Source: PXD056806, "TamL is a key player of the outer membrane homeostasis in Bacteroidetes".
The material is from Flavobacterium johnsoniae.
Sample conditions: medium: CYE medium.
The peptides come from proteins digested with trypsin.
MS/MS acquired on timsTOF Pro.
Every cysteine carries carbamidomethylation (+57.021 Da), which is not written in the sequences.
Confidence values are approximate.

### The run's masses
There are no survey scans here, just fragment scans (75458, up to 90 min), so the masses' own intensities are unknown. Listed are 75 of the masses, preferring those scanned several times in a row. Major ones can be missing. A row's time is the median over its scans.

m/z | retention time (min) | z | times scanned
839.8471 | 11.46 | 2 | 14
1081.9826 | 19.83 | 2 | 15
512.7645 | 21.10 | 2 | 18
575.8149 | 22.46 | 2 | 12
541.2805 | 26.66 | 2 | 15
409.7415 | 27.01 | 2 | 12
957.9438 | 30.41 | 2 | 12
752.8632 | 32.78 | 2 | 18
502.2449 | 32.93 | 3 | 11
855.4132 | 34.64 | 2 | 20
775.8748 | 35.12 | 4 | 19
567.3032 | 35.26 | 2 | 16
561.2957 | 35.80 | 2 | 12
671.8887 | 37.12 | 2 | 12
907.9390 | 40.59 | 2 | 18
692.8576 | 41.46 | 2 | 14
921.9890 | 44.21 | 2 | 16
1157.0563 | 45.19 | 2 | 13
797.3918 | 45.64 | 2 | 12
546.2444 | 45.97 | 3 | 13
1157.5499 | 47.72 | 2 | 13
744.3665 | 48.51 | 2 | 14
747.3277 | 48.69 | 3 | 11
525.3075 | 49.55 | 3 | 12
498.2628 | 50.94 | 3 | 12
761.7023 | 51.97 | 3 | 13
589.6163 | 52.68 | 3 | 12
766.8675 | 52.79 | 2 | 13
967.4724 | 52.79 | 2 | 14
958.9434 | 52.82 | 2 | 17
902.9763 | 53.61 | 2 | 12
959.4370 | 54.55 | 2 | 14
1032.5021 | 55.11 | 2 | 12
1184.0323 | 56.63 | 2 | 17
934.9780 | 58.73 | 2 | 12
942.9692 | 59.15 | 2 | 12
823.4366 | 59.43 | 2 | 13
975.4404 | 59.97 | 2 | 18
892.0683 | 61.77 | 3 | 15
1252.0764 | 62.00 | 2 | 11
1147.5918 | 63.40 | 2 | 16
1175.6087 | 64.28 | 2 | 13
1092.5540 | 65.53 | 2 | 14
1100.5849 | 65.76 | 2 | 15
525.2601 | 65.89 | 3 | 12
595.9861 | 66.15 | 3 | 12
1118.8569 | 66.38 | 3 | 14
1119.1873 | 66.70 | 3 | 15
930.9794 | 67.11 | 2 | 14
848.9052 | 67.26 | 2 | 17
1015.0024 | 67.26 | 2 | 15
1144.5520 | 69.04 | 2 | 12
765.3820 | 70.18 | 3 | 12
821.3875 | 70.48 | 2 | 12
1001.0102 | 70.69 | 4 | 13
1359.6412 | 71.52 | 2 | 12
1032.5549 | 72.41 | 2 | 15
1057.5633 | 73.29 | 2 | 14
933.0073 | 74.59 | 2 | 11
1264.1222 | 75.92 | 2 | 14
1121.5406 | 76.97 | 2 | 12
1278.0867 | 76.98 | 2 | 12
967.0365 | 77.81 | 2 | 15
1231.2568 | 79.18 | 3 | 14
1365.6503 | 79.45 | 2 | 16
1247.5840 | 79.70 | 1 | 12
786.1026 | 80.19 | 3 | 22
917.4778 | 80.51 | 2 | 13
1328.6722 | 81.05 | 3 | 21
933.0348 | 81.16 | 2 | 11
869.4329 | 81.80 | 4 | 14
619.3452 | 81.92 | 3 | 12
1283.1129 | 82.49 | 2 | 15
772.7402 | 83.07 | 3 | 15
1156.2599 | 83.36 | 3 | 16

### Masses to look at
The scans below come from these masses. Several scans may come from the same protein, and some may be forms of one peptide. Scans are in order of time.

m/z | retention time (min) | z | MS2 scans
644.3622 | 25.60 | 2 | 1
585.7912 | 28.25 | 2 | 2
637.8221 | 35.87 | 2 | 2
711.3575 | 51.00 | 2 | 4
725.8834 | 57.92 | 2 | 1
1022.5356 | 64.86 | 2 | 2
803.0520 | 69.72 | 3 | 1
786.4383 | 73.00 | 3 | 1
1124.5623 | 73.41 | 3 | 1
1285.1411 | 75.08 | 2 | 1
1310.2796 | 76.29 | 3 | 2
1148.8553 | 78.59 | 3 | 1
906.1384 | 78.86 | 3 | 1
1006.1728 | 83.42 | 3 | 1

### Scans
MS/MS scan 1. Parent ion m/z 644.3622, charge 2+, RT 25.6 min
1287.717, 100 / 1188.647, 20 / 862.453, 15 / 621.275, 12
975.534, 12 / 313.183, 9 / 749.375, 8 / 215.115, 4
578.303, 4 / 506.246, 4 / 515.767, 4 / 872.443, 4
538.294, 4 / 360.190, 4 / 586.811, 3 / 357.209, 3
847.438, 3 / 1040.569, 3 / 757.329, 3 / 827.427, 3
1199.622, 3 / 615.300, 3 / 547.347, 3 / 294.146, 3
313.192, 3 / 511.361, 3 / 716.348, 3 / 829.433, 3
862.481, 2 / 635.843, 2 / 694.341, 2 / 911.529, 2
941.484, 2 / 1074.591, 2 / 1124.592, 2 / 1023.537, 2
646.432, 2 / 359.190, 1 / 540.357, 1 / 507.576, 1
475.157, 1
Likeliest peptide: VNVILKDEETK [99%]
From: TonB-dependent receptor (Fjoh_0821, A5FLQ6)
Peak identities:
1287.717, 100 "precursor" / 1188.647, 20 "y10" / 862.453, 15 "y7" / 621.275, 12 "y5"
975.534, 12 "y8" / 313.183, 9 "b3" / 749.375, 8 "y6" / 215.115, 4 "none"
578.303, 4 "none" / 506.246, 4 "y4" / 515.767, 4 "none" / 872.443, 4 "none"
538.294, 4 "none" / 360.190, 4 "none" / 586.811, 3 "none" / 357.209, 3 "none"
847.438, 3 "none" / 1040.569, 3 "b9" / 757.329, 3 "none" / 827.427, 3 "none"
1199.622, 3 "none" / 615.300, 3 "none" / 547.347, 3 "none" / 294.146, 3 "none"
313.192, 3 "none" / 511.361, 3 "none" / 716.348, 3 "none" / 829.433, 3 "none"
862.481, 2 "none" / 635.843, 2 "precursor-NH3++" / 694.341, 2 "none" / 911.529, 2 "b8"
941.484, 2 "none" / 1074.591, 2 "y9" / 1124.592, 2 "b10-NH3" / 1023.537, 2 "b9-NH3"
646.432, 2 "none" / 359.190, 1 "y3-H2O" / 540.357, 1 "none" / 507.576, 1 "none"
475.157, 1 "none"

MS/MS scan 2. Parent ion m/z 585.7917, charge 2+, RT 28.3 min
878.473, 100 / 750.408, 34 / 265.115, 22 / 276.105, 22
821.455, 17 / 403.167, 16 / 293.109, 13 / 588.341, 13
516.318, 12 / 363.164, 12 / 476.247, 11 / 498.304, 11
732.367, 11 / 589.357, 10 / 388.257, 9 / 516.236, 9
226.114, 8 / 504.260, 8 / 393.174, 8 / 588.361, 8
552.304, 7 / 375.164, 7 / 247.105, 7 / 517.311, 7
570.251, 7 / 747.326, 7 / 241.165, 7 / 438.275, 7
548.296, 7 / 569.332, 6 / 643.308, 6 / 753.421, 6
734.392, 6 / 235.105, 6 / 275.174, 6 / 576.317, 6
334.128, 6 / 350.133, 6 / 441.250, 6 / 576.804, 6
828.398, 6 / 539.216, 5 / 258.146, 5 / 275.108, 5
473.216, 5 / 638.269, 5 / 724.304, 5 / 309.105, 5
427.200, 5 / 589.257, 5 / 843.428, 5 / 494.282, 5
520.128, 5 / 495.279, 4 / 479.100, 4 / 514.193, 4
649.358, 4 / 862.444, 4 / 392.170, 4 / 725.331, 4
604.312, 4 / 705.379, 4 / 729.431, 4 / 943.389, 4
Likeliest peptide: EYGAYAQLQK [99%]
From: TonB-dependent receptor (Fjoh_0821, A5FLQ6)
Peak identities:
878.473, 100 "y8" / 750.408, 34 "y6" / 265.115, 22 "a2" / 276.105, 22 "none"
821.455, 17 "y7" / 403.167, 16 "b4-H2O" / 293.109, 13 "b2" / 588.341, 13 "none"
516.318, 12 "y4" / 363.164, 12 "none" / 476.247, 11 "int(YAQL)" / 498.304, 11 "y4-H2O"
732.367, 11 "none" / 589.357, 10 "none" / 388.257, 9 "y3" / 516.236, 9 "none"
226.114, 8 "none" / 504.260, 8 "none" / 393.174, 8 "none" / 588.361, 8 "none"
552.304, 7 "none" / 375.164, 7 "none" / 247.105, 7 "none" / 517.311, 7 "none"
570.251, 7 "none" / 747.326, 7 "none" / 241.165, 7 "none" / 438.275, 7 "none"
548.296, 7 "none" / 569.332, 6 "none" / 643.308, 6 "none" / 753.421, 6 "none"
734.392, 6 "none" / 235.105, 6 "none" / 275.174, 6 "y2" / 576.317, 6 "none"
334.128, 6 "none" / 350.133, 6 "b3" / 441.250, 6 "int(AQLQ)" / 576.804, 6 "none"
828.398, 6 "none" / 539.216, 5 "none" / 258.146, 5 "y2-NH3" / 275.108, 5 "none"
473.216, 5 "none" / 638.269, 5 "none" / 724.304, 5 "none" / 309.105, 5 "none"
427.200, 5 "none" / 589.257, 5 "none" / 843.428, 5 "none" / 494.282, 5 "none"
520.128, 5 "none" / 495.279, 4 "none" / 479.100, 4 "none" / 514.193, 4 "none"
649.358, 4 "none" / 862.444, 4 "none" / 392.170, 4 "none" / 725.331, 4 "none"
604.312, 4 "none" / 705.379, 4 "none" / 729.431, 4 "none" / 943.389, 4 "none"

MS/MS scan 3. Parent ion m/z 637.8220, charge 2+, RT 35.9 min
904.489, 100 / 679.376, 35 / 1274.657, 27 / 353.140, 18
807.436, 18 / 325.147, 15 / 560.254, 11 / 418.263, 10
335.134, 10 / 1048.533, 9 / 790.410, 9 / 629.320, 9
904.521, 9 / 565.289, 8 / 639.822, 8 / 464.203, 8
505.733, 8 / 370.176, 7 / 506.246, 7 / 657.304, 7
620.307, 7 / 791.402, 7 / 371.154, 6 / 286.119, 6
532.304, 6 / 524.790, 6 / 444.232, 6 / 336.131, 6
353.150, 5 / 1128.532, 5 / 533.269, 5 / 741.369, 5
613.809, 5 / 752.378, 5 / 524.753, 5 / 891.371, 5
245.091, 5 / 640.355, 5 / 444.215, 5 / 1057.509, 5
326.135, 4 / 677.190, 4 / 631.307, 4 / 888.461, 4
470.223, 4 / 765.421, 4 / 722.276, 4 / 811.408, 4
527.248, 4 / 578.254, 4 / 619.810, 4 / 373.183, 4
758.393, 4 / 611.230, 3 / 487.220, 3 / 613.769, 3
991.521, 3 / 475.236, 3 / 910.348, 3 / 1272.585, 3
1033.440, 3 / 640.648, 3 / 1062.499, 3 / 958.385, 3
Likeliest peptide: EPGSPQFNSALK [99%]
From: TonB-dependent receptor (Fjoh_0821, A5FLQ6)
Peak identities:
904.489, 100 "y8" / 679.376, 35 "y6" / 1274.657, 27 "none" / 353.140, 18 "none"
807.436, 18 "y7" / 325.147, 15 "none" / 560.254, 11 "none" / 418.263, 10 "y4"
335.134, 10 "none" / 1048.533, 9 "y10" / 790.410, 9 "y7-NH3" / 629.320, 9 "none"
904.521, 9 "none" / 565.289, 8 "none" / 639.822, 8 "none" / 464.203, 8 "none"
505.733, 8 "none" / 370.176, 7 "none" / 506.246, 7 "none" / 657.304, 7 "none"
620.307, 7 "none" / 791.402, 7 "none" / 371.154, 6 "b4" / 286.119, 6 "none"
532.304, 6 "y5" / 524.790, 6 "none" / 444.232, 6 "y8-NH3++" / 336.131, 6 "none"
353.150, 5 "b4-H2O" / 1128.532, 5 "b11" / 533.269, 5 "none" / 741.369, 5 "none"
613.809, 5 "none" / 752.378, 5 "none" / 524.753, 5 "none" / 891.371, 5 "none"
245.091, 5 "none" / 640.355, 5 "none" / 444.215, 5 "none" / 1057.509, 5 "none"
326.135, 4 "none" / 677.190, 4 "none" / 631.307, 4 "none" / 888.461, 4 "none"
470.223, 4 "none" / 765.421, 4 "none" / 722.276, 4 "none" / 811.408, 4 "none"
527.248, 4 "none" / 578.254, 4 "b6-H2O" / 619.810, 4 "none" / 373.183, 4 "none"
758.393, 4 "none" / 611.230, 3 "none" / 487.220, 3 "none" / 613.769, 3 "none"
991.521, 3 "y9" / 475.236, 3 "none" / 910.348, 3 "none" / 1272.585, 3 "none"
1033.440, 3 "none" / 640.648, 3 "none" / 1062.499, 3 "none" / 958.385, 3 "none"

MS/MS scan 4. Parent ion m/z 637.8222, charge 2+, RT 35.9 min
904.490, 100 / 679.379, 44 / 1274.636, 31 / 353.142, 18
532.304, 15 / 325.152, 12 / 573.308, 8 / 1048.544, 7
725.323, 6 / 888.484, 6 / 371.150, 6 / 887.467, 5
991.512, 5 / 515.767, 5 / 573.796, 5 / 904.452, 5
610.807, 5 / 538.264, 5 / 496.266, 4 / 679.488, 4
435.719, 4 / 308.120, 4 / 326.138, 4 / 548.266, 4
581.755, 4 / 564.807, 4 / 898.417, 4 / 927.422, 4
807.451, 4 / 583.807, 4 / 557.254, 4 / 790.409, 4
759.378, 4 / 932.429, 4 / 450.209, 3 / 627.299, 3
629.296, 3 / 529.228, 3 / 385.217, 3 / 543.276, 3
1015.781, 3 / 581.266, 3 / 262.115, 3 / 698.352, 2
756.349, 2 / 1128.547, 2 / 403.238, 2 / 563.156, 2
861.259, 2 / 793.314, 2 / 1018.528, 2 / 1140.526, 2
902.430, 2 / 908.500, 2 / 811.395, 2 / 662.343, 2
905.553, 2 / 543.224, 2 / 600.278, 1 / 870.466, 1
Same precursor as scan 3 and at about the same time. Recurring here: that scan's b4, b11, y5, y6, y7, y8, y9 and y10.
Likeliest peptide: EPGSPQFNSALK [99%]
From: TonB-dependent receptor (Fjoh_0821, A5FLQ6)
Peak identities:
904.490, 100 "y8" / 679.379, 44 "y6" / 1274.636, 31 "precursor" / 353.142, 18 "b4-H2O"
532.304, 15 "y5" / 325.152, 12 "none" / 573.308, 8 "y11++" / 1048.544, 7 "y10"
725.323, 6 "b7-H2O" / 888.484, 6 "none" / 371.150, 6 "b4" / 887.467, 5 "y8-NH3"
991.512, 5 "y9" / 515.767, 5 "y10-H2O++" / 573.796, 5 "none" / 904.452, 5 "none"
610.807, 5 "none" / 538.264, 5 "none" / 496.266, 4 "y9++" / 679.488, 4 "none"
435.719, 4 "none" / 308.120, 4 "none" / 326.138, 4 "none" / 548.266, 4 "none"
581.755, 4 "none" / 564.807, 4 "none" / 898.417, 4 "none" / 927.422, 4 "none"
807.451, 4 "y7" / 583.807, 4 "none" / 557.254, 4 "none" / 790.409, 4 "y7-NH3"
759.378, 4 "none" / 932.429, 4 "none" / 450.209, 3 "none" / 627.299, 3 "none"
629.296, 3 "none" / 529.228, 3 "none" / 385.217, 3 "none" / 543.276, 3 "none"
1015.781, 3 "none" / 581.266, 3 "none" / 262.115, 3 "none" / 698.352, 2 "none"
756.349, 2 "none" / 1128.547, 2 "b11" / 403.238, 2 "none" / 563.156, 2 "none"
861.259, 2 "none" / 793.314, 2 "none" / 1018.528, 2 "none" / 1140.526, 2 "none"
902.430, 2 "none" / 908.500, 2 "none" / 811.395, 2 "none" / 662.343, 2 "y6-NH3"
905.553, 2 "none" / 543.224, 2 "none" / 600.278, 1 "none" / 870.466, 1 "none"

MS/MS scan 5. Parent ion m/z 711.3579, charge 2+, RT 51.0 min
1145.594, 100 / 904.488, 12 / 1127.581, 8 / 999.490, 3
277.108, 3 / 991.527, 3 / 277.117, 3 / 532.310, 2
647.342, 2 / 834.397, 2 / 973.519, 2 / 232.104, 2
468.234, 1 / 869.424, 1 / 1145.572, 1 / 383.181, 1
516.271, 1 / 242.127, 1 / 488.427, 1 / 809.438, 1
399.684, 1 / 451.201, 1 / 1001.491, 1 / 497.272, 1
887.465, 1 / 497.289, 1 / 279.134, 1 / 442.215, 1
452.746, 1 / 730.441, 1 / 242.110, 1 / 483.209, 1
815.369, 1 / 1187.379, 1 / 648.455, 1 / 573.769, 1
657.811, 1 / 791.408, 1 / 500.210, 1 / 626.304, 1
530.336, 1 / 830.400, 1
Against scan 4, this peptide measures about 147.07 Da heavier. The peaks in common include that scan's y5, y8 and y9.
Likeliest peptide: FEPGSPQFNSALK [90%]
From: TonB-dependent receptor (Fjoh_0821, A5FLQ6)
Peak identities:
1145.594, 100 "y11" / 904.488, 12 "y8" / 1127.581, 8 "y11-H2O" / 999.490, 3 "none"
277.108, 3 "none" / 991.527, 3 "y9" / 277.117, 3 "b2" / 532.310, 2 "y5"
647.342, 2 "none" / 834.397, 2 "none" / 973.519, 2 "y9-H2O" / 232.104, 2 "none"
468.234, 1 "none" / 869.424, 1 "none" / 1145.572, 1 "none" / 383.181, 1 "none"
516.271, 1 "y10-NH3++" / 242.127, 1 "none" / 488.427, 1 "none" / 809.438, 1 "none"
399.684, 1 "none" / 451.201, 1 "none" / 1001.491, 1 "none" / 497.272, 1 "none"
887.465, 1 "y8-NH3" / 497.289, 1 "none" / 279.134, 1 "none" / 442.215, 1 "none"
452.746, 1 "y8++" / 730.441, 1 "none" / 242.110, 1 "none" / 483.209, 1 "none"
815.369, 1 "none" / 1187.379, 1 "none" / 648.455, 1 "none" / 573.769, 1 "none"
657.811, 1 "none" / 791.408, 1 "none" / 500.210, 1 "b5-H2O" / 626.304, 1 "none"
530.336, 1 "none" / 830.400, 1 "none"

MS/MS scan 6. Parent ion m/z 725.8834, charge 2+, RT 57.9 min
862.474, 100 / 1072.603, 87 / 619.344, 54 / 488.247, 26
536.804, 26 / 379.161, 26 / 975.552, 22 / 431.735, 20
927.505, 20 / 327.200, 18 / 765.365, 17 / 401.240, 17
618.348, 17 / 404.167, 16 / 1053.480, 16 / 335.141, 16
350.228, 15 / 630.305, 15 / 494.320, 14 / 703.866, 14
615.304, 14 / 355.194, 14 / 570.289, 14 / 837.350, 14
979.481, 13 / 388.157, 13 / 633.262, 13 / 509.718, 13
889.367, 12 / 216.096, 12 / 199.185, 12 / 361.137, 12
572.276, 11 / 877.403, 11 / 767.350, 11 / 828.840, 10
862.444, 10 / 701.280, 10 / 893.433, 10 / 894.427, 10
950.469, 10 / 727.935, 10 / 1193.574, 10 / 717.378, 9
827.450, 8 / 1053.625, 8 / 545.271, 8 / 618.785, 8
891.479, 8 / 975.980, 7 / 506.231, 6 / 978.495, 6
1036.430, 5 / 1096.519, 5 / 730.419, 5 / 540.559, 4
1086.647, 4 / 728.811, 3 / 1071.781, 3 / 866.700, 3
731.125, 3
Likeliest peptide: TNYPLPFDKDLK [90%]
From: Beta-xylanase (SAMN05444388_12214, A0A1M5W1K5)
Peak identities:
862.474, 100 "y7" / 1072.603, 87 "y9" / 619.344, 54 "none" / 488.247, 26 "int(NYPL)"
536.804, 26 "y9++" / 379.161, 26 "b3" / 975.552, 22 "y8" / 431.735, 20 "y7++"
927.505, 20 "none" / 327.200, 18 "none" / 765.365, 17 "none" / 401.240, 17 "none"
618.348, 17 "y5" / 404.167, 16 "none" / 1053.480, 16 "none" / 335.141, 16 "none"
350.228, 15 "none" / 630.305, 15 "none" / 494.320, 14 "none" / 703.866, 14 "none"
615.304, 14 "none" / 355.194, 14 "none" / 570.289, 14 "int(PLPFD)" / 837.350, 14 "none"
979.481, 13 "none" / 388.157, 13 "none" / 633.262, 13 "none" / 509.718, 13 "none"
889.367, 12 "none" / 216.096, 12 "b2" / 199.185, 12 "none" / 361.137, 12 "none"
572.276, 11 "b5-NH3" / 877.403, 11 "none" / 767.350, 11 "none" / 828.840, 10 "none"
862.444, 10 "none" / 701.280, 10 "none" / 893.433, 10 "none" / 894.427, 10 "none"
950.469, 10 "none" / 727.935, 10 "none" / 1193.574, 10 "none" / 717.378, 9 "precursor-NH3++"
827.450, 8 "none" / 1053.625, 8 "none" / 545.271, 8 "none" / 618.785, 8 "none"
891.479, 8 "none" / 975.980, 7 "none" / 506.231, 6 "none" / 978.495, 6 "none"
1036.430, 5 "none" / 1096.519, 5 "none" / 730.419, 5 "none" / 540.559, 4 "none"
1086.647, 4 "none" / 728.811, 3 "none" / 1071.781, 3 "none" / 866.700, 3 "none"
731.125, 3 "none"

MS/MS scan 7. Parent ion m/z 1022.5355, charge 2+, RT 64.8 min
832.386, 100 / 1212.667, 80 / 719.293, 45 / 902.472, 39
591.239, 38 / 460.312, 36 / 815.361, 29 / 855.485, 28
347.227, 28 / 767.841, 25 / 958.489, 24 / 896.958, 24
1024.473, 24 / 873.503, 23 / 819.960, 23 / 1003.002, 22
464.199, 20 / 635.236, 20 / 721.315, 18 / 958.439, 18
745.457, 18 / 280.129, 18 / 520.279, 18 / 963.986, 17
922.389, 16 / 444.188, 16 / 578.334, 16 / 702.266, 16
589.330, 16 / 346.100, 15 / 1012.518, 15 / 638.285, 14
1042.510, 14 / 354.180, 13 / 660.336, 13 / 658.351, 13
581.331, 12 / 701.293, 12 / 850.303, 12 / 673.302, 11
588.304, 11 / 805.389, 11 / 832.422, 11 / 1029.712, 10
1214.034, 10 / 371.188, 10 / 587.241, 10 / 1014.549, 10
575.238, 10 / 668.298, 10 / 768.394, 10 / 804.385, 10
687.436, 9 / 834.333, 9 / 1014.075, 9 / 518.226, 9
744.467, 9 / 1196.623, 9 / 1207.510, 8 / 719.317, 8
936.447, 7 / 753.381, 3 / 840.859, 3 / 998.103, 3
Likeliest peptide: IQEM(+15.99)SNIPLEEGQVIISK [99%]
From: CcoQ/FixQ family Cbb3-type cytochrome c oxidase assembly chaperone (SAMN05444388_105282, A0A1M5P954)
Peak identities:
832.386, 100 "b7" / 1212.667, 80 "y11" / 719.293, 45 "b6" / 902.472, 39 "none"
591.239, 38 "none" / 460.312, 36 "y4" / 815.361, 29 "b7-NH3" / 855.485, 28 "y8-H2O"
347.227, 28 "y3" / 767.841, 25 "none" / 958.489, 24 "none" / 896.958, 24 "none"
1024.473, 24 "none" / 873.503, 23 "y8" / 819.960, 23 "none" / 1003.002, 22 "none"
464.199, 20 "none" / 635.236, 20 "none" / 721.315, 18 "none" / 958.439, 18 "none"
745.457, 18 "none" / 280.129, 18 "none" / 520.279, 18 "none" / 963.986, 17 "none"
922.389, 16 "none" / 444.188, 16 "none" / 578.334, 16 "none" / 702.266, 16 "b6-NH3"
589.330, 16 "none" / 346.100, 15 "none" / 1012.518, 15 "none" / 638.285, 14 "none"
1042.510, 14 "b9" / 354.180, 13 "none" / 660.336, 13 "none" / 658.351, 13 "none"
581.331, 12 "none" / 701.293, 12 "b6-H2O" / 850.303, 12 "none" / 673.302, 11 "none"
588.304, 11 "none" / 805.389, 11 "none" / 832.422, 11 "none" / 1029.712, 10 "none"
1214.034, 10 "none" / 371.188, 10 "b3" / 587.241, 10 "b5-H2O" / 1014.549, 10 "none"
575.238, 10 "none" / 668.298, 10 "none" / 768.394, 10 "none" / 804.385, 10 "a7"
687.436, 9 "y6" / 834.333, 9 "none" / 1014.075, 9 "none" / 518.226, 9 "b4"
744.467, 9 "y7" / 1196.623, 9 "none" / 1207.510, 8 "none" / 719.317, 8 "none"
936.447, 7 "none" / 753.381, 3 "none" / 840.859, 3 "none" / 998.103, 3 "none"

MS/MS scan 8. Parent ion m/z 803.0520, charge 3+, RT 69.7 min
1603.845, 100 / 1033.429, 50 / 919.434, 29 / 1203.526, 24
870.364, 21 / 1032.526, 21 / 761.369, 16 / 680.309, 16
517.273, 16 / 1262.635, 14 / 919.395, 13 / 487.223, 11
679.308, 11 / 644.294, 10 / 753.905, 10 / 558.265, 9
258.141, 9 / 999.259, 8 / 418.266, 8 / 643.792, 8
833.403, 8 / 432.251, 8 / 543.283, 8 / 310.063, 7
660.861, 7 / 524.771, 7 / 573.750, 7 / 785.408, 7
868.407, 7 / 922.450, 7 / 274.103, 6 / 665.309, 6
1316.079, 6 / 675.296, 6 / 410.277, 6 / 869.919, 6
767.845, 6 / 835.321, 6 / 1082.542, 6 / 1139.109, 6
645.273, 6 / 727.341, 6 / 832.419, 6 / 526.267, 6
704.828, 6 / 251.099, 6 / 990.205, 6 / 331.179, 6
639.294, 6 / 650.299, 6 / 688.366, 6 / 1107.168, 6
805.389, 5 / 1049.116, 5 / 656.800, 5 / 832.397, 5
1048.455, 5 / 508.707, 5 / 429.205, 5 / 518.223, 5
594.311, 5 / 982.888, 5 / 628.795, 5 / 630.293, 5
Likeliest peptide: DSYKNDFYIGTALSADQIEEK [90%]
From: Beta-xylanase (SAMN05444388_12214, A0A1M5W1K5)
Peak identities:
1603.845, 100 "none" / 1033.429, 50 "b8" / 919.434, 29 "y8" / 1203.526, 24 "b10"
870.364, 21 "b7" / 1032.526, 21 "y9" / 761.369, 16 "y6" / 680.309, 16 "none"
517.273, 16 "none" / 1262.635, 14 "none" / 919.395, 13 "none" / 487.223, 11 "none"
679.308, 11 "b12-H2O++" / 644.294, 10 "b11-H2O++ iso1" / 753.905, 10 "none" / 558.265, 9 "none"
258.141, 9 "y2-H2O" / 999.259, 8 "none" / 418.266, 8 "none" / 643.792, 8 "b11-H2O++"
833.403, 8 "none" / 432.251, 8 "none" / 543.283, 8 "y10-H2O++" / 310.063, 7 "none"
660.861, 7 "none" / 524.771, 7 "none" / 573.750, 7 "b9++" / 785.408, 7 "none"
868.407, 7 "none" / 922.450, 7 "none" / 274.103, 6 "int(SAD)" / 665.309, 6 "none"
1316.079, 6 "none" / 675.296, 6 "none" / 410.277, 6 "none" / 869.919, 6 "none"
767.845, 6 "none" / 835.321, 6 "none" / 1082.542, 6 "none" / 1139.109, 6 "none"
645.273, 6 "none" / 727.341, 6 "none" / 832.419, 6 "none" / 526.267, 6 "none"
704.828, 6 "none" / 251.099, 6 "none" / 990.205, 6 "none" / 331.179, 6 "none"
639.294, 6 "none" / 650.299, 6 "none" / 688.366, 6 "none" / 1107.168, 6 "none"
805.389, 5 "none" / 1049.116, 5 "none" / 656.800, 5 "none" / 832.397, 5 "y7"
1048.455, 5 "none" / 508.707, 5 "b8-NH3++" / 429.205, 5 "none" / 518.223, 5 "none"
594.311, 5 "none" / 982.888, 5 "none" / 628.795, 5 "none" / 630.293, 5 "none"

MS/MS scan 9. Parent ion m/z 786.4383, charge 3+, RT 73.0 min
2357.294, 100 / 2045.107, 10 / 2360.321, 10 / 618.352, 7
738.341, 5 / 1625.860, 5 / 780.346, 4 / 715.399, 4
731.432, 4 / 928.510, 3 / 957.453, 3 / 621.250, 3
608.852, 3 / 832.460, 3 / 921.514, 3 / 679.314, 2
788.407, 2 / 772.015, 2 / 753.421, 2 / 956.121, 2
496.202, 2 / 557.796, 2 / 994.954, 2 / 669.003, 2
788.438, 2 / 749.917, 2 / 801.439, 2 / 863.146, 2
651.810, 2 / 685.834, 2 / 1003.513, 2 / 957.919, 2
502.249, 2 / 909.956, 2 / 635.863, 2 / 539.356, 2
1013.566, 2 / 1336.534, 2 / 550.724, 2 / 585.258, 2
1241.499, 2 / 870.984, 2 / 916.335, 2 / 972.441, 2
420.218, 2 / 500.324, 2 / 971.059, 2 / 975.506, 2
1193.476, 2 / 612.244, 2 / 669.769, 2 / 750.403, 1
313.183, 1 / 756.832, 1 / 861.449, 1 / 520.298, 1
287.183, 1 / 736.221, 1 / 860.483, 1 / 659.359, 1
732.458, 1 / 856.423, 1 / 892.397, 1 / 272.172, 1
Likeliest peptide: VNVILKDEETKLDEIVVSASR [90%]
From: TonB-dependent receptor (Fjoh_0821, A5FLQ6)
Peak identities:
2357.294, 100 "precursor" / 2045.107, 10 "y18" / 2360.321, 10 "none" / 618.352, 7 "y6"
738.341, 5 "none" / 1625.860, 5 "none" / 780.346, 4 "none" / 715.399, 4 "y19+++"
731.432, 4 "y7" / 928.510, 3 "none" / 957.453, 3 "none" / 621.250, 3 "none"
608.852, 3 "y11++" / 832.460, 3 "none" / 921.514, 3 "none" / 679.314, 2 "none"
788.407, 2 "y14++" / 772.015, 2 "none" / 753.421, 2 "none" / 956.121, 2 "none"
496.202, 2 "none" / 557.796, 2 "none" / 994.954, 2 "none" / 669.003, 2 "none"
788.438, 2 "none" / 749.917, 2 "none" / 801.439, 2 "none" / 863.146, 2 "none"
651.810, 2 "none" / 685.834, 2 "none" / 1003.513, 2 "none" / 957.919, 2 "none"
502.249, 2 "none" / 909.956, 2 "none" / 635.863, 2 "none" / 539.356, 2 "b5"
1013.566, 2 "none" / 1336.534, 2 "none" / 550.724, 2 "none" / 585.258, 2 "none"
1241.499, 2 "none" / 870.984, 2 "none" / 916.335, 2 "none" / 972.441, 2 "none"
420.218, 2 "y4" / 500.324, 2 "none" / 971.059, 2 "none" / 975.506, 2 "y9"
1193.476, 2 "none" / 612.244, 2 "none" / 669.769, 2 "none" / 750.403, 1 "none"
313.183, 1 "b3" / 756.832, 1 "none" / 861.449, 1 "none" / 520.298, 1 "none"
287.183, 1 "none" / 736.221, 1 "none" / 860.483, 1 "y8" / 659.359, 1 "y12++"
732.458, 1 "none" / 856.423, 1 "none" / 892.397, 1 "none" / 272.172, 1 "none"

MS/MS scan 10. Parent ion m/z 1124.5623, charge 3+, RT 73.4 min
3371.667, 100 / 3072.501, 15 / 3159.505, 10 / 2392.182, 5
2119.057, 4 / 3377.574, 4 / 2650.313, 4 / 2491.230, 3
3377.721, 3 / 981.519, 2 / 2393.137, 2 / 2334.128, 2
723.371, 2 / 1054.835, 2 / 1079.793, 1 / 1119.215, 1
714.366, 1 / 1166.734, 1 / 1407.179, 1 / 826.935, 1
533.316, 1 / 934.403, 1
Likeliest peptide: VISPYYGTVGTDPSNPAVQQTYQALAFGDRR [60%]
From: TonB-dependent receptor (Fjoh_0821, A5FLQ6), if the peptide is right
Peak identities:
3371.667, 100 "precursor" / 3072.501, 15 "y28" / 3159.505, 10 "y29" / 2392.182, 5 "y22"
2119.057, 4 "y19" / 3377.574, 4 "none" / 2650.313, 4 "none" / 2491.230, 3 "y23"
3377.721, 3 "none" / 981.519, 2 "none" / 2393.137, 2 "none" / 2334.128, 2 "none"
723.371, 2 "b6" / 1054.835, 2 "none" / 1079.793, 1 "none" / 1119.215, 1 "none"
714.366, 1 "none" / 1166.734, 1 "none" / 1407.179, 1 "none" / 826.935, 1 "y14++"
533.316, 1 "none" / 934.403, 1 "none"

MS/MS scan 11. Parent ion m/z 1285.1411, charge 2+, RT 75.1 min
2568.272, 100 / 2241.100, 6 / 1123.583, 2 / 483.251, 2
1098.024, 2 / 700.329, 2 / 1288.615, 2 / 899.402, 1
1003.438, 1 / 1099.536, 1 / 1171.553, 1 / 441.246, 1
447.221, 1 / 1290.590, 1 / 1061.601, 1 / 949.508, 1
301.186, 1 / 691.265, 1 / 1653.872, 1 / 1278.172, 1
Likeliest peptide: QSIPGANVVVLGSTSGVSTDFDGSFK [60%]
From: TonB-dependent receptor (Fjoh_0821, A5FLQ6), if the peptide is right
Peak identities:
2568.272, 100 "none" / 2241.100, 6 "y23" / 1123.583, 2 "none" / 483.251, 2 "b5"
1098.024, 2 "none" / 700.329, 2 "y6" / 1288.615, 2 "none" / 899.402, 1 "none"
1003.438, 1 "y9" / 1099.536, 1 "none" / 1171.553, 1 "none" / 441.246, 1 "none"
447.221, 1 "none" / 1290.590, 1 "none" / 1061.601, 1 "b11-NH3" / 949.508, 1 "none"
301.186, 1 "a3" / 691.265, 1 "none" / 1653.872, 1 "b18" / 1278.172, 1 "none"

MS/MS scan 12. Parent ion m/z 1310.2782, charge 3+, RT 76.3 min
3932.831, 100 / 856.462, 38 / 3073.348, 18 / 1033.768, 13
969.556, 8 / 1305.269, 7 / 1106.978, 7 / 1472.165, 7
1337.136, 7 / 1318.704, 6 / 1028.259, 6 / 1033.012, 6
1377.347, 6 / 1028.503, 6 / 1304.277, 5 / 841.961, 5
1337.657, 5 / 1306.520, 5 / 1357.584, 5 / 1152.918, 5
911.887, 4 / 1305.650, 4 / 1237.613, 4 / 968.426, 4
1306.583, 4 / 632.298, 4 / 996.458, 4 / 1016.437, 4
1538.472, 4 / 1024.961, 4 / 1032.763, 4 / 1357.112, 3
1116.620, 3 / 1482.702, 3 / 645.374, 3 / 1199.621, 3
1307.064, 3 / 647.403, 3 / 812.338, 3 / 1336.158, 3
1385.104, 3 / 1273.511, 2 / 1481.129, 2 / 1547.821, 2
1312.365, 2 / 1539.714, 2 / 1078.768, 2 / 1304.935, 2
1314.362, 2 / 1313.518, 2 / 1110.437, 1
Likeliest peptide: SMTGGSVGHAMNQNYDGLNIYGDEVTTFIPNVGQVSR [60%]
From: TonB-dependent receptor (Fjoh_0821, A5FLQ6), if the peptide is right
Peak identities:
3932.831, 100 "none" / 856.462, 38 "y8" / 3073.348, 18 "b29" / 1033.768, 13 "none"
969.556, 8 "y9" / 1305.269, 7 "none" / 1106.978, 7 "none" / 1472.165, 7 "none"
1337.136, 7 "none" / 1318.704, 6 "y12" / 1028.259, 6 "none" / 1033.012, 6 "none"
1377.347, 6 "none" / 1028.503, 6 "none" / 1304.277, 5 "precursor-H2O+++" / 841.961, 5 "none"
1337.657, 5 "none" / 1306.520, 5 "none" / 1357.584, 5 "none" / 1152.918, 5 "none"
911.887, 4 "none" / 1305.650, 4 "none" / 1237.613, 4 "none" / 968.426, 4 "none"
1306.583, 4 "none" / 632.298, 4 "none" / 996.458, 4 "none" / 1016.437, 4 "b11"
1538.472, 4 "none" / 1024.961, 4 "none" / 1032.763, 4 "none" / 1357.112, 3 "none"
1116.620, 3 "y10" / 1482.702, 3 "none" / 645.374, 3 "y6" / 1199.621, 3 "none"
1307.064, 3 "none" / 647.403, 3 "none" / 812.338, 3 "none" / 1336.158, 3 "y24++"
1385.104, 3 "none" / 1273.511, 2 "none" / 1481.129, 2 "none" / 1547.821, 2 "none"
1312.365, 2 "none" / 1539.714, 2 "none" / 1078.768, 2 "none" / 1304.935, 2 "none"
1314.362, 2 "none" / 1313.518, 2 "none" / 1110.437, 1 "none"

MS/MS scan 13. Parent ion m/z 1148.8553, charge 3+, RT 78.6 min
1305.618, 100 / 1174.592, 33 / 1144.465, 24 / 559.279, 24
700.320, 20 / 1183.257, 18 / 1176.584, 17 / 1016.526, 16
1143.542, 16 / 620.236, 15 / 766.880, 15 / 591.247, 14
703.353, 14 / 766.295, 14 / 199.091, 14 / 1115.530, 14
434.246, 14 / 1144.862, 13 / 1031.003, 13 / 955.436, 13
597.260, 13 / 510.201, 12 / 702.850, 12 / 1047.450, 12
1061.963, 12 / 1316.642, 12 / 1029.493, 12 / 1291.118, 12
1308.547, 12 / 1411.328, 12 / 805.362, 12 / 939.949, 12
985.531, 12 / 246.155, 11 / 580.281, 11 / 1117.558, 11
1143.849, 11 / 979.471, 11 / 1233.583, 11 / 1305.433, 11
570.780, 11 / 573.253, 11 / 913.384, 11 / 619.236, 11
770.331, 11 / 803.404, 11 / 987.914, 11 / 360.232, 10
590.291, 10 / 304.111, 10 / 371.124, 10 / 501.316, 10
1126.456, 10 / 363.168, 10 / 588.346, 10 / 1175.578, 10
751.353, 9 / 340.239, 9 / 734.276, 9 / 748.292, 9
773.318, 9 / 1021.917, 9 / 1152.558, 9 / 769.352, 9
Likeliest peptide: SDTEWFTNYATAYQYAGAVMGTNANESAAIAR [90%]
From: TonB-dependent receptor (Fjoh_0821, A5FLQ6)
Peak identities:
1305.618, 100 "y13" / 1174.592, 33 "y12" / 1144.465, 24 "b9" / 559.279, 24 "y11++"
700.320, 20 "none" / 1183.257, 18 "none" / 1176.584, 17 "none" / 1016.526, 16 "y10"
1143.542, 16 "none" / 620.236, 15 "none" / 766.880, 15 "y16++" / 591.247, 14 "none"
703.353, 14 "y14++ iso1" / 766.295, 14 "b6" / 199.091, 14 "none" / 1115.530, 14 "y22++"
434.246, 14 "none" / 1144.862, 13 "none" / 1031.003, 13 "none" / 955.436, 13 "none"
597.260, 13 "none" / 510.201, 12 "none" / 702.850, 12 "y14++" / 1047.450, 12 "none"
1061.963, 12 "none" / 1316.642, 12 "none" / 1029.493, 12 "y20++" / 1291.118, 12 "none"
1308.547, 12 "none" / 1411.328, 12 "none" / 805.362, 12 "none" / 939.949, 12 "none"
985.531, 12 "none" / 246.155, 11 "y2" / 580.281, 11 "none" / 1117.558, 11 "y11"
1143.849, 11 "none" / 979.471, 11 "none" / 1233.583, 11 "none" / 1305.433, 11 "none"
570.780, 11 "none" / 573.253, 11 "none" / 913.384, 11 "none" / 619.236, 11 "b5"
770.331, 11 "none" / 803.404, 11 "none" / 987.914, 11 "none" / 360.232, 10 "none"
590.291, 10 "none" / 304.111, 10 "b3" / 371.124, 10 "none" / 501.316, 10 "y5"
1126.456, 10 "b9-H2O" / 363.168, 10 "int(FTN)" / 588.346, 10 "y6" / 1175.578, 10 "none"
751.353, 9 "none" / 340.239, 9 "none" / 734.276, 9 "none" / 748.292, 9 "b6-H2O"
773.318, 9 "none" / 1021.917, 9 "none" / 1152.558, 9 "none" / 769.352, 9 "none"

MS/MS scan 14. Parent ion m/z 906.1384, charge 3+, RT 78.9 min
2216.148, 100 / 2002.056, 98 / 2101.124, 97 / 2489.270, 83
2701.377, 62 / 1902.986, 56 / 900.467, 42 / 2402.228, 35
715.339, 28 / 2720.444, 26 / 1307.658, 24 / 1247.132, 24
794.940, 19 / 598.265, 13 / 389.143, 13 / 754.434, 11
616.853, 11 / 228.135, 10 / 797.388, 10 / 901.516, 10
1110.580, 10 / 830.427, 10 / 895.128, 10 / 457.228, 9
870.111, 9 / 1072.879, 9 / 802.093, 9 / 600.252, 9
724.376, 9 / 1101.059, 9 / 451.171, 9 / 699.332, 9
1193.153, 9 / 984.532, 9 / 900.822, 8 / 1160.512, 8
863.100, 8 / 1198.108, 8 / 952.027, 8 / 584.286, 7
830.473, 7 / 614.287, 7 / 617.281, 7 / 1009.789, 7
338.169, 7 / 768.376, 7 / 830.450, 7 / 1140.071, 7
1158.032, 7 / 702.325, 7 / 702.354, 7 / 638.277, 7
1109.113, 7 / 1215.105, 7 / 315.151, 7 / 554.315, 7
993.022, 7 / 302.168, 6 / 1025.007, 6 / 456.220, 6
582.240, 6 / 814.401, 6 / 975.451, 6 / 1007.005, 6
Likeliest peptide: INSWDVVNEALNEDGTLRPSVFLK [90%]
From: Beta-xylanase (SAMN05444388_12214, A0A1M5W1K5)
Peak identities:
2216.148, 100 "y20" / 2002.056, 98 "y18" / 2101.124, 97 "y19" / 2489.270, 83 "y22"
2701.377, 62 "none" / 1902.986, 56 "y17" / 900.467, 42 "precursor-NH3+++" / 2402.228, 35 "y21"
715.339, 28 "b6" / 2720.444, 26 "none" / 1307.658, 24 "none" / 1247.132, 24 "none"
794.940, 19 "y14++" / 598.265, 13 "b5-H2O" / 389.143, 13 "int(SWD)" / 754.434, 11 "none"
616.853, 11 "y11++" / 228.135, 10 "b2" / 797.388, 10 "b7-NH3" / 901.516, 10 "none"
1110.580, 10 "none" / 830.427, 10 "y22+++" / 895.128, 10 "none" / 457.228, 9 "none"
870.111, 9 "none" / 1072.879, 9 "none" / 802.093, 9 "none" / 600.252, 9 "none"
724.376, 9 "none" / 1101.059, 9 "none" / 451.171, 9 "none" / 699.332, 9 "none"
1193.153, 9 "none" / 984.532, 9 "none" / 900.822, 8 "none" / 1160.512, 8 "none"
863.100, 8 "none" / 1198.108, 8 "none" / 952.027, 8 "none" / 584.286, 7 "none"
830.473, 7 "none" / 614.287, 7 "none" / 617.281, 7 "none" / 1009.789, 7 "none"
338.169, 7 "none" / 768.376, 7 "none" / 830.450, 7 "y15++" / 1140.071, 7 "none"
1158.032, 7 "none" / 702.325, 7 "none" / 702.354, 7 "none" / 638.277, 7 "none"
1109.113, 7 "none" / 1215.105, 7 "none" / 315.151, 7 "none" / 554.315, 7 "none"
993.022, 7 "y18-NH3++" / 302.168, 6 "none" / 1025.007, 6 "none" / 456.220, 6 "none"
582.240, 6 "none" / 814.401, 6 "b7" / 975.451, 6 "none" / 1007.005, 6 "none"

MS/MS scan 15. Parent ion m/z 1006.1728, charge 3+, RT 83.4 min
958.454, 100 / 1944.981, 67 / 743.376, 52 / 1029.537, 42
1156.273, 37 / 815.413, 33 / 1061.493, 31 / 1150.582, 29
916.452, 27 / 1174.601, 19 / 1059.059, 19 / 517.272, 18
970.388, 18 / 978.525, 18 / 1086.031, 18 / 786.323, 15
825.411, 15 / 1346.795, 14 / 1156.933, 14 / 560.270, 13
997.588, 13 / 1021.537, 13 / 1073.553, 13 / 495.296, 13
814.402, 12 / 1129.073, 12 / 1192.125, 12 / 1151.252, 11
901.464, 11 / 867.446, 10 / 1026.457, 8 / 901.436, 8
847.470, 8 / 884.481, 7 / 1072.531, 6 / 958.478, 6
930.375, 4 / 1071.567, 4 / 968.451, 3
Likeliest peptide: NPTTQDQYIGLDLGPFALIGSAPENLDR isolated at M+1 [80%]; alternatively N(+0.98)PTTQDQYIGLDLGPFALIGSAPENLDR [5%]
The extra dalton could be deamidation or an isotope peak.
From: TonB-dependent receptor (Fjoh_0821, A5FLQ6)
Peak identities under the best match:
958.454, 100 "y9" / 1944.981, 67 "b18" / 743.376, 52 "y6" / 1029.537, 42 "none"
1156.273, 37 "none" / 815.413, 33 "none" / 1061.493, 31 "b9" / 1150.582, 29 "none"
916.452, 27 "none" / 1174.601, 19 "none" / 1059.059, 19 "none" / 517.272, 18 "y4"
970.388, 18 "none" / 978.525, 18 "none" / 1086.031, 18 "none" / 786.323, 15 "none"
825.411, 15 "none" / 1346.795, 14 "none" / 1156.933, 14 "none" / 560.270, 13 "none"
997.588, 13 "none" / 1021.537, 13 "none" / 1073.553, 13 "none" / 495.296, 13 "none"
814.402, 12 "y7" / 1129.073, 12 "none" / 1192.125, 12 "none" / 1151.252, 11 "none"
901.464, 11 "none" / 867.446, 10 "none" / 1026.457, 8 "none" / 901.436, 8 "y8"
847.470, 8 "none" / 884.481, 7 "none" / 1072.531, 6 "none" / 958.478, 6 "none"
930.375, 4 "none" / 1071.567, 4 "none" / 968.451, 3 "none"

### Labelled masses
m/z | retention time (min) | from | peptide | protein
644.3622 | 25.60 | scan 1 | VNVILKDEETK | TonB-dependent receptor (A5FLQ6)
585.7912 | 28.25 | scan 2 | EYGAYAQLQK | TonB-dependent receptor (A5FLQ6)
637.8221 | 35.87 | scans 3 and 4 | EPGSPQFNSALK | TonB-dependent receptor (A5FLQ6)
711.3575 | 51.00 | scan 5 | FEPGSPQFNSALK | TonB-dependent receptor (A5FLQ6)
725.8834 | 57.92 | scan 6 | TNYPLPFDKDLK | Beta-xylanase (A0A1M5W1K5)
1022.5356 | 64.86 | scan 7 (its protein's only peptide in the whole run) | IQEM(+15.99)SNIPLEEGQVIISK | CcoQ/FixQ family Cbb3-type cytochrome c oxidase assembly chaperone (A0A1M5P954) (rests on one peptide)
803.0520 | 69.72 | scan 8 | DSYKNDFYIGTALSADQIEEK | Beta-xylanase (A0A1M5W1K5)
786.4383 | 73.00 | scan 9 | VNVILKDEETKLDEIVVSASR | TonB-dependent receptor (A5FLQ6)
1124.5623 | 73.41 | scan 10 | VISPYYGTVGTDPSNPAVQQTYQALAFGDRR (uncertain) | TonB-dependent receptor (A5FLQ6), if the peptide is right
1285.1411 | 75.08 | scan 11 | QSIPGANVVVLGSTSGVSTDFDGSFK (uncertain) | TonB-dependent receptor (A5FLQ6), if the peptide is right
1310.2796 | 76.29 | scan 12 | SMTGGSVGHAMNQNYDGLNIYGDEVTTFIPNVGQVSR (uncertain) | TonB-dependent receptor (A5FLQ6), if the peptide is right
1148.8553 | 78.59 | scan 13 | SDTEWFTNYATAYQYAGAVMGTNANESAAIAR | TonB-dependent receptor (A5FLQ6)
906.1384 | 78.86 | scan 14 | INSWDVVNEALNEDGTLRPSVFLK | Beta-xylanase (A0A1M5W1K5)
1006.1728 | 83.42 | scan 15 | NPTTQDQYIGLDLGPFALIGSAPENLDR isolated at M+1 (uncertain) | TonB-dependent receptor (A5FLQ6)

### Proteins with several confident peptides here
- Scans 1, 2, 3, 4, 5, 9, 13 and 15: 7 peptides of TonB-dependent receptor (Fjoh_0821, A5FLQ6). These scans cover residues 88-108, 428-459, 483-495, 562-571 and 624-651 of its 929 residues. Scans 10, 11 and 12 may belong here too.
- Scans 6, 8 and 14: 3 peptides of Beta-xylanase (SAMN05444388_12214, A0A1M5W1K5). These scans cover residues 30-50, 145-168 and 342-353 of its 369 residues.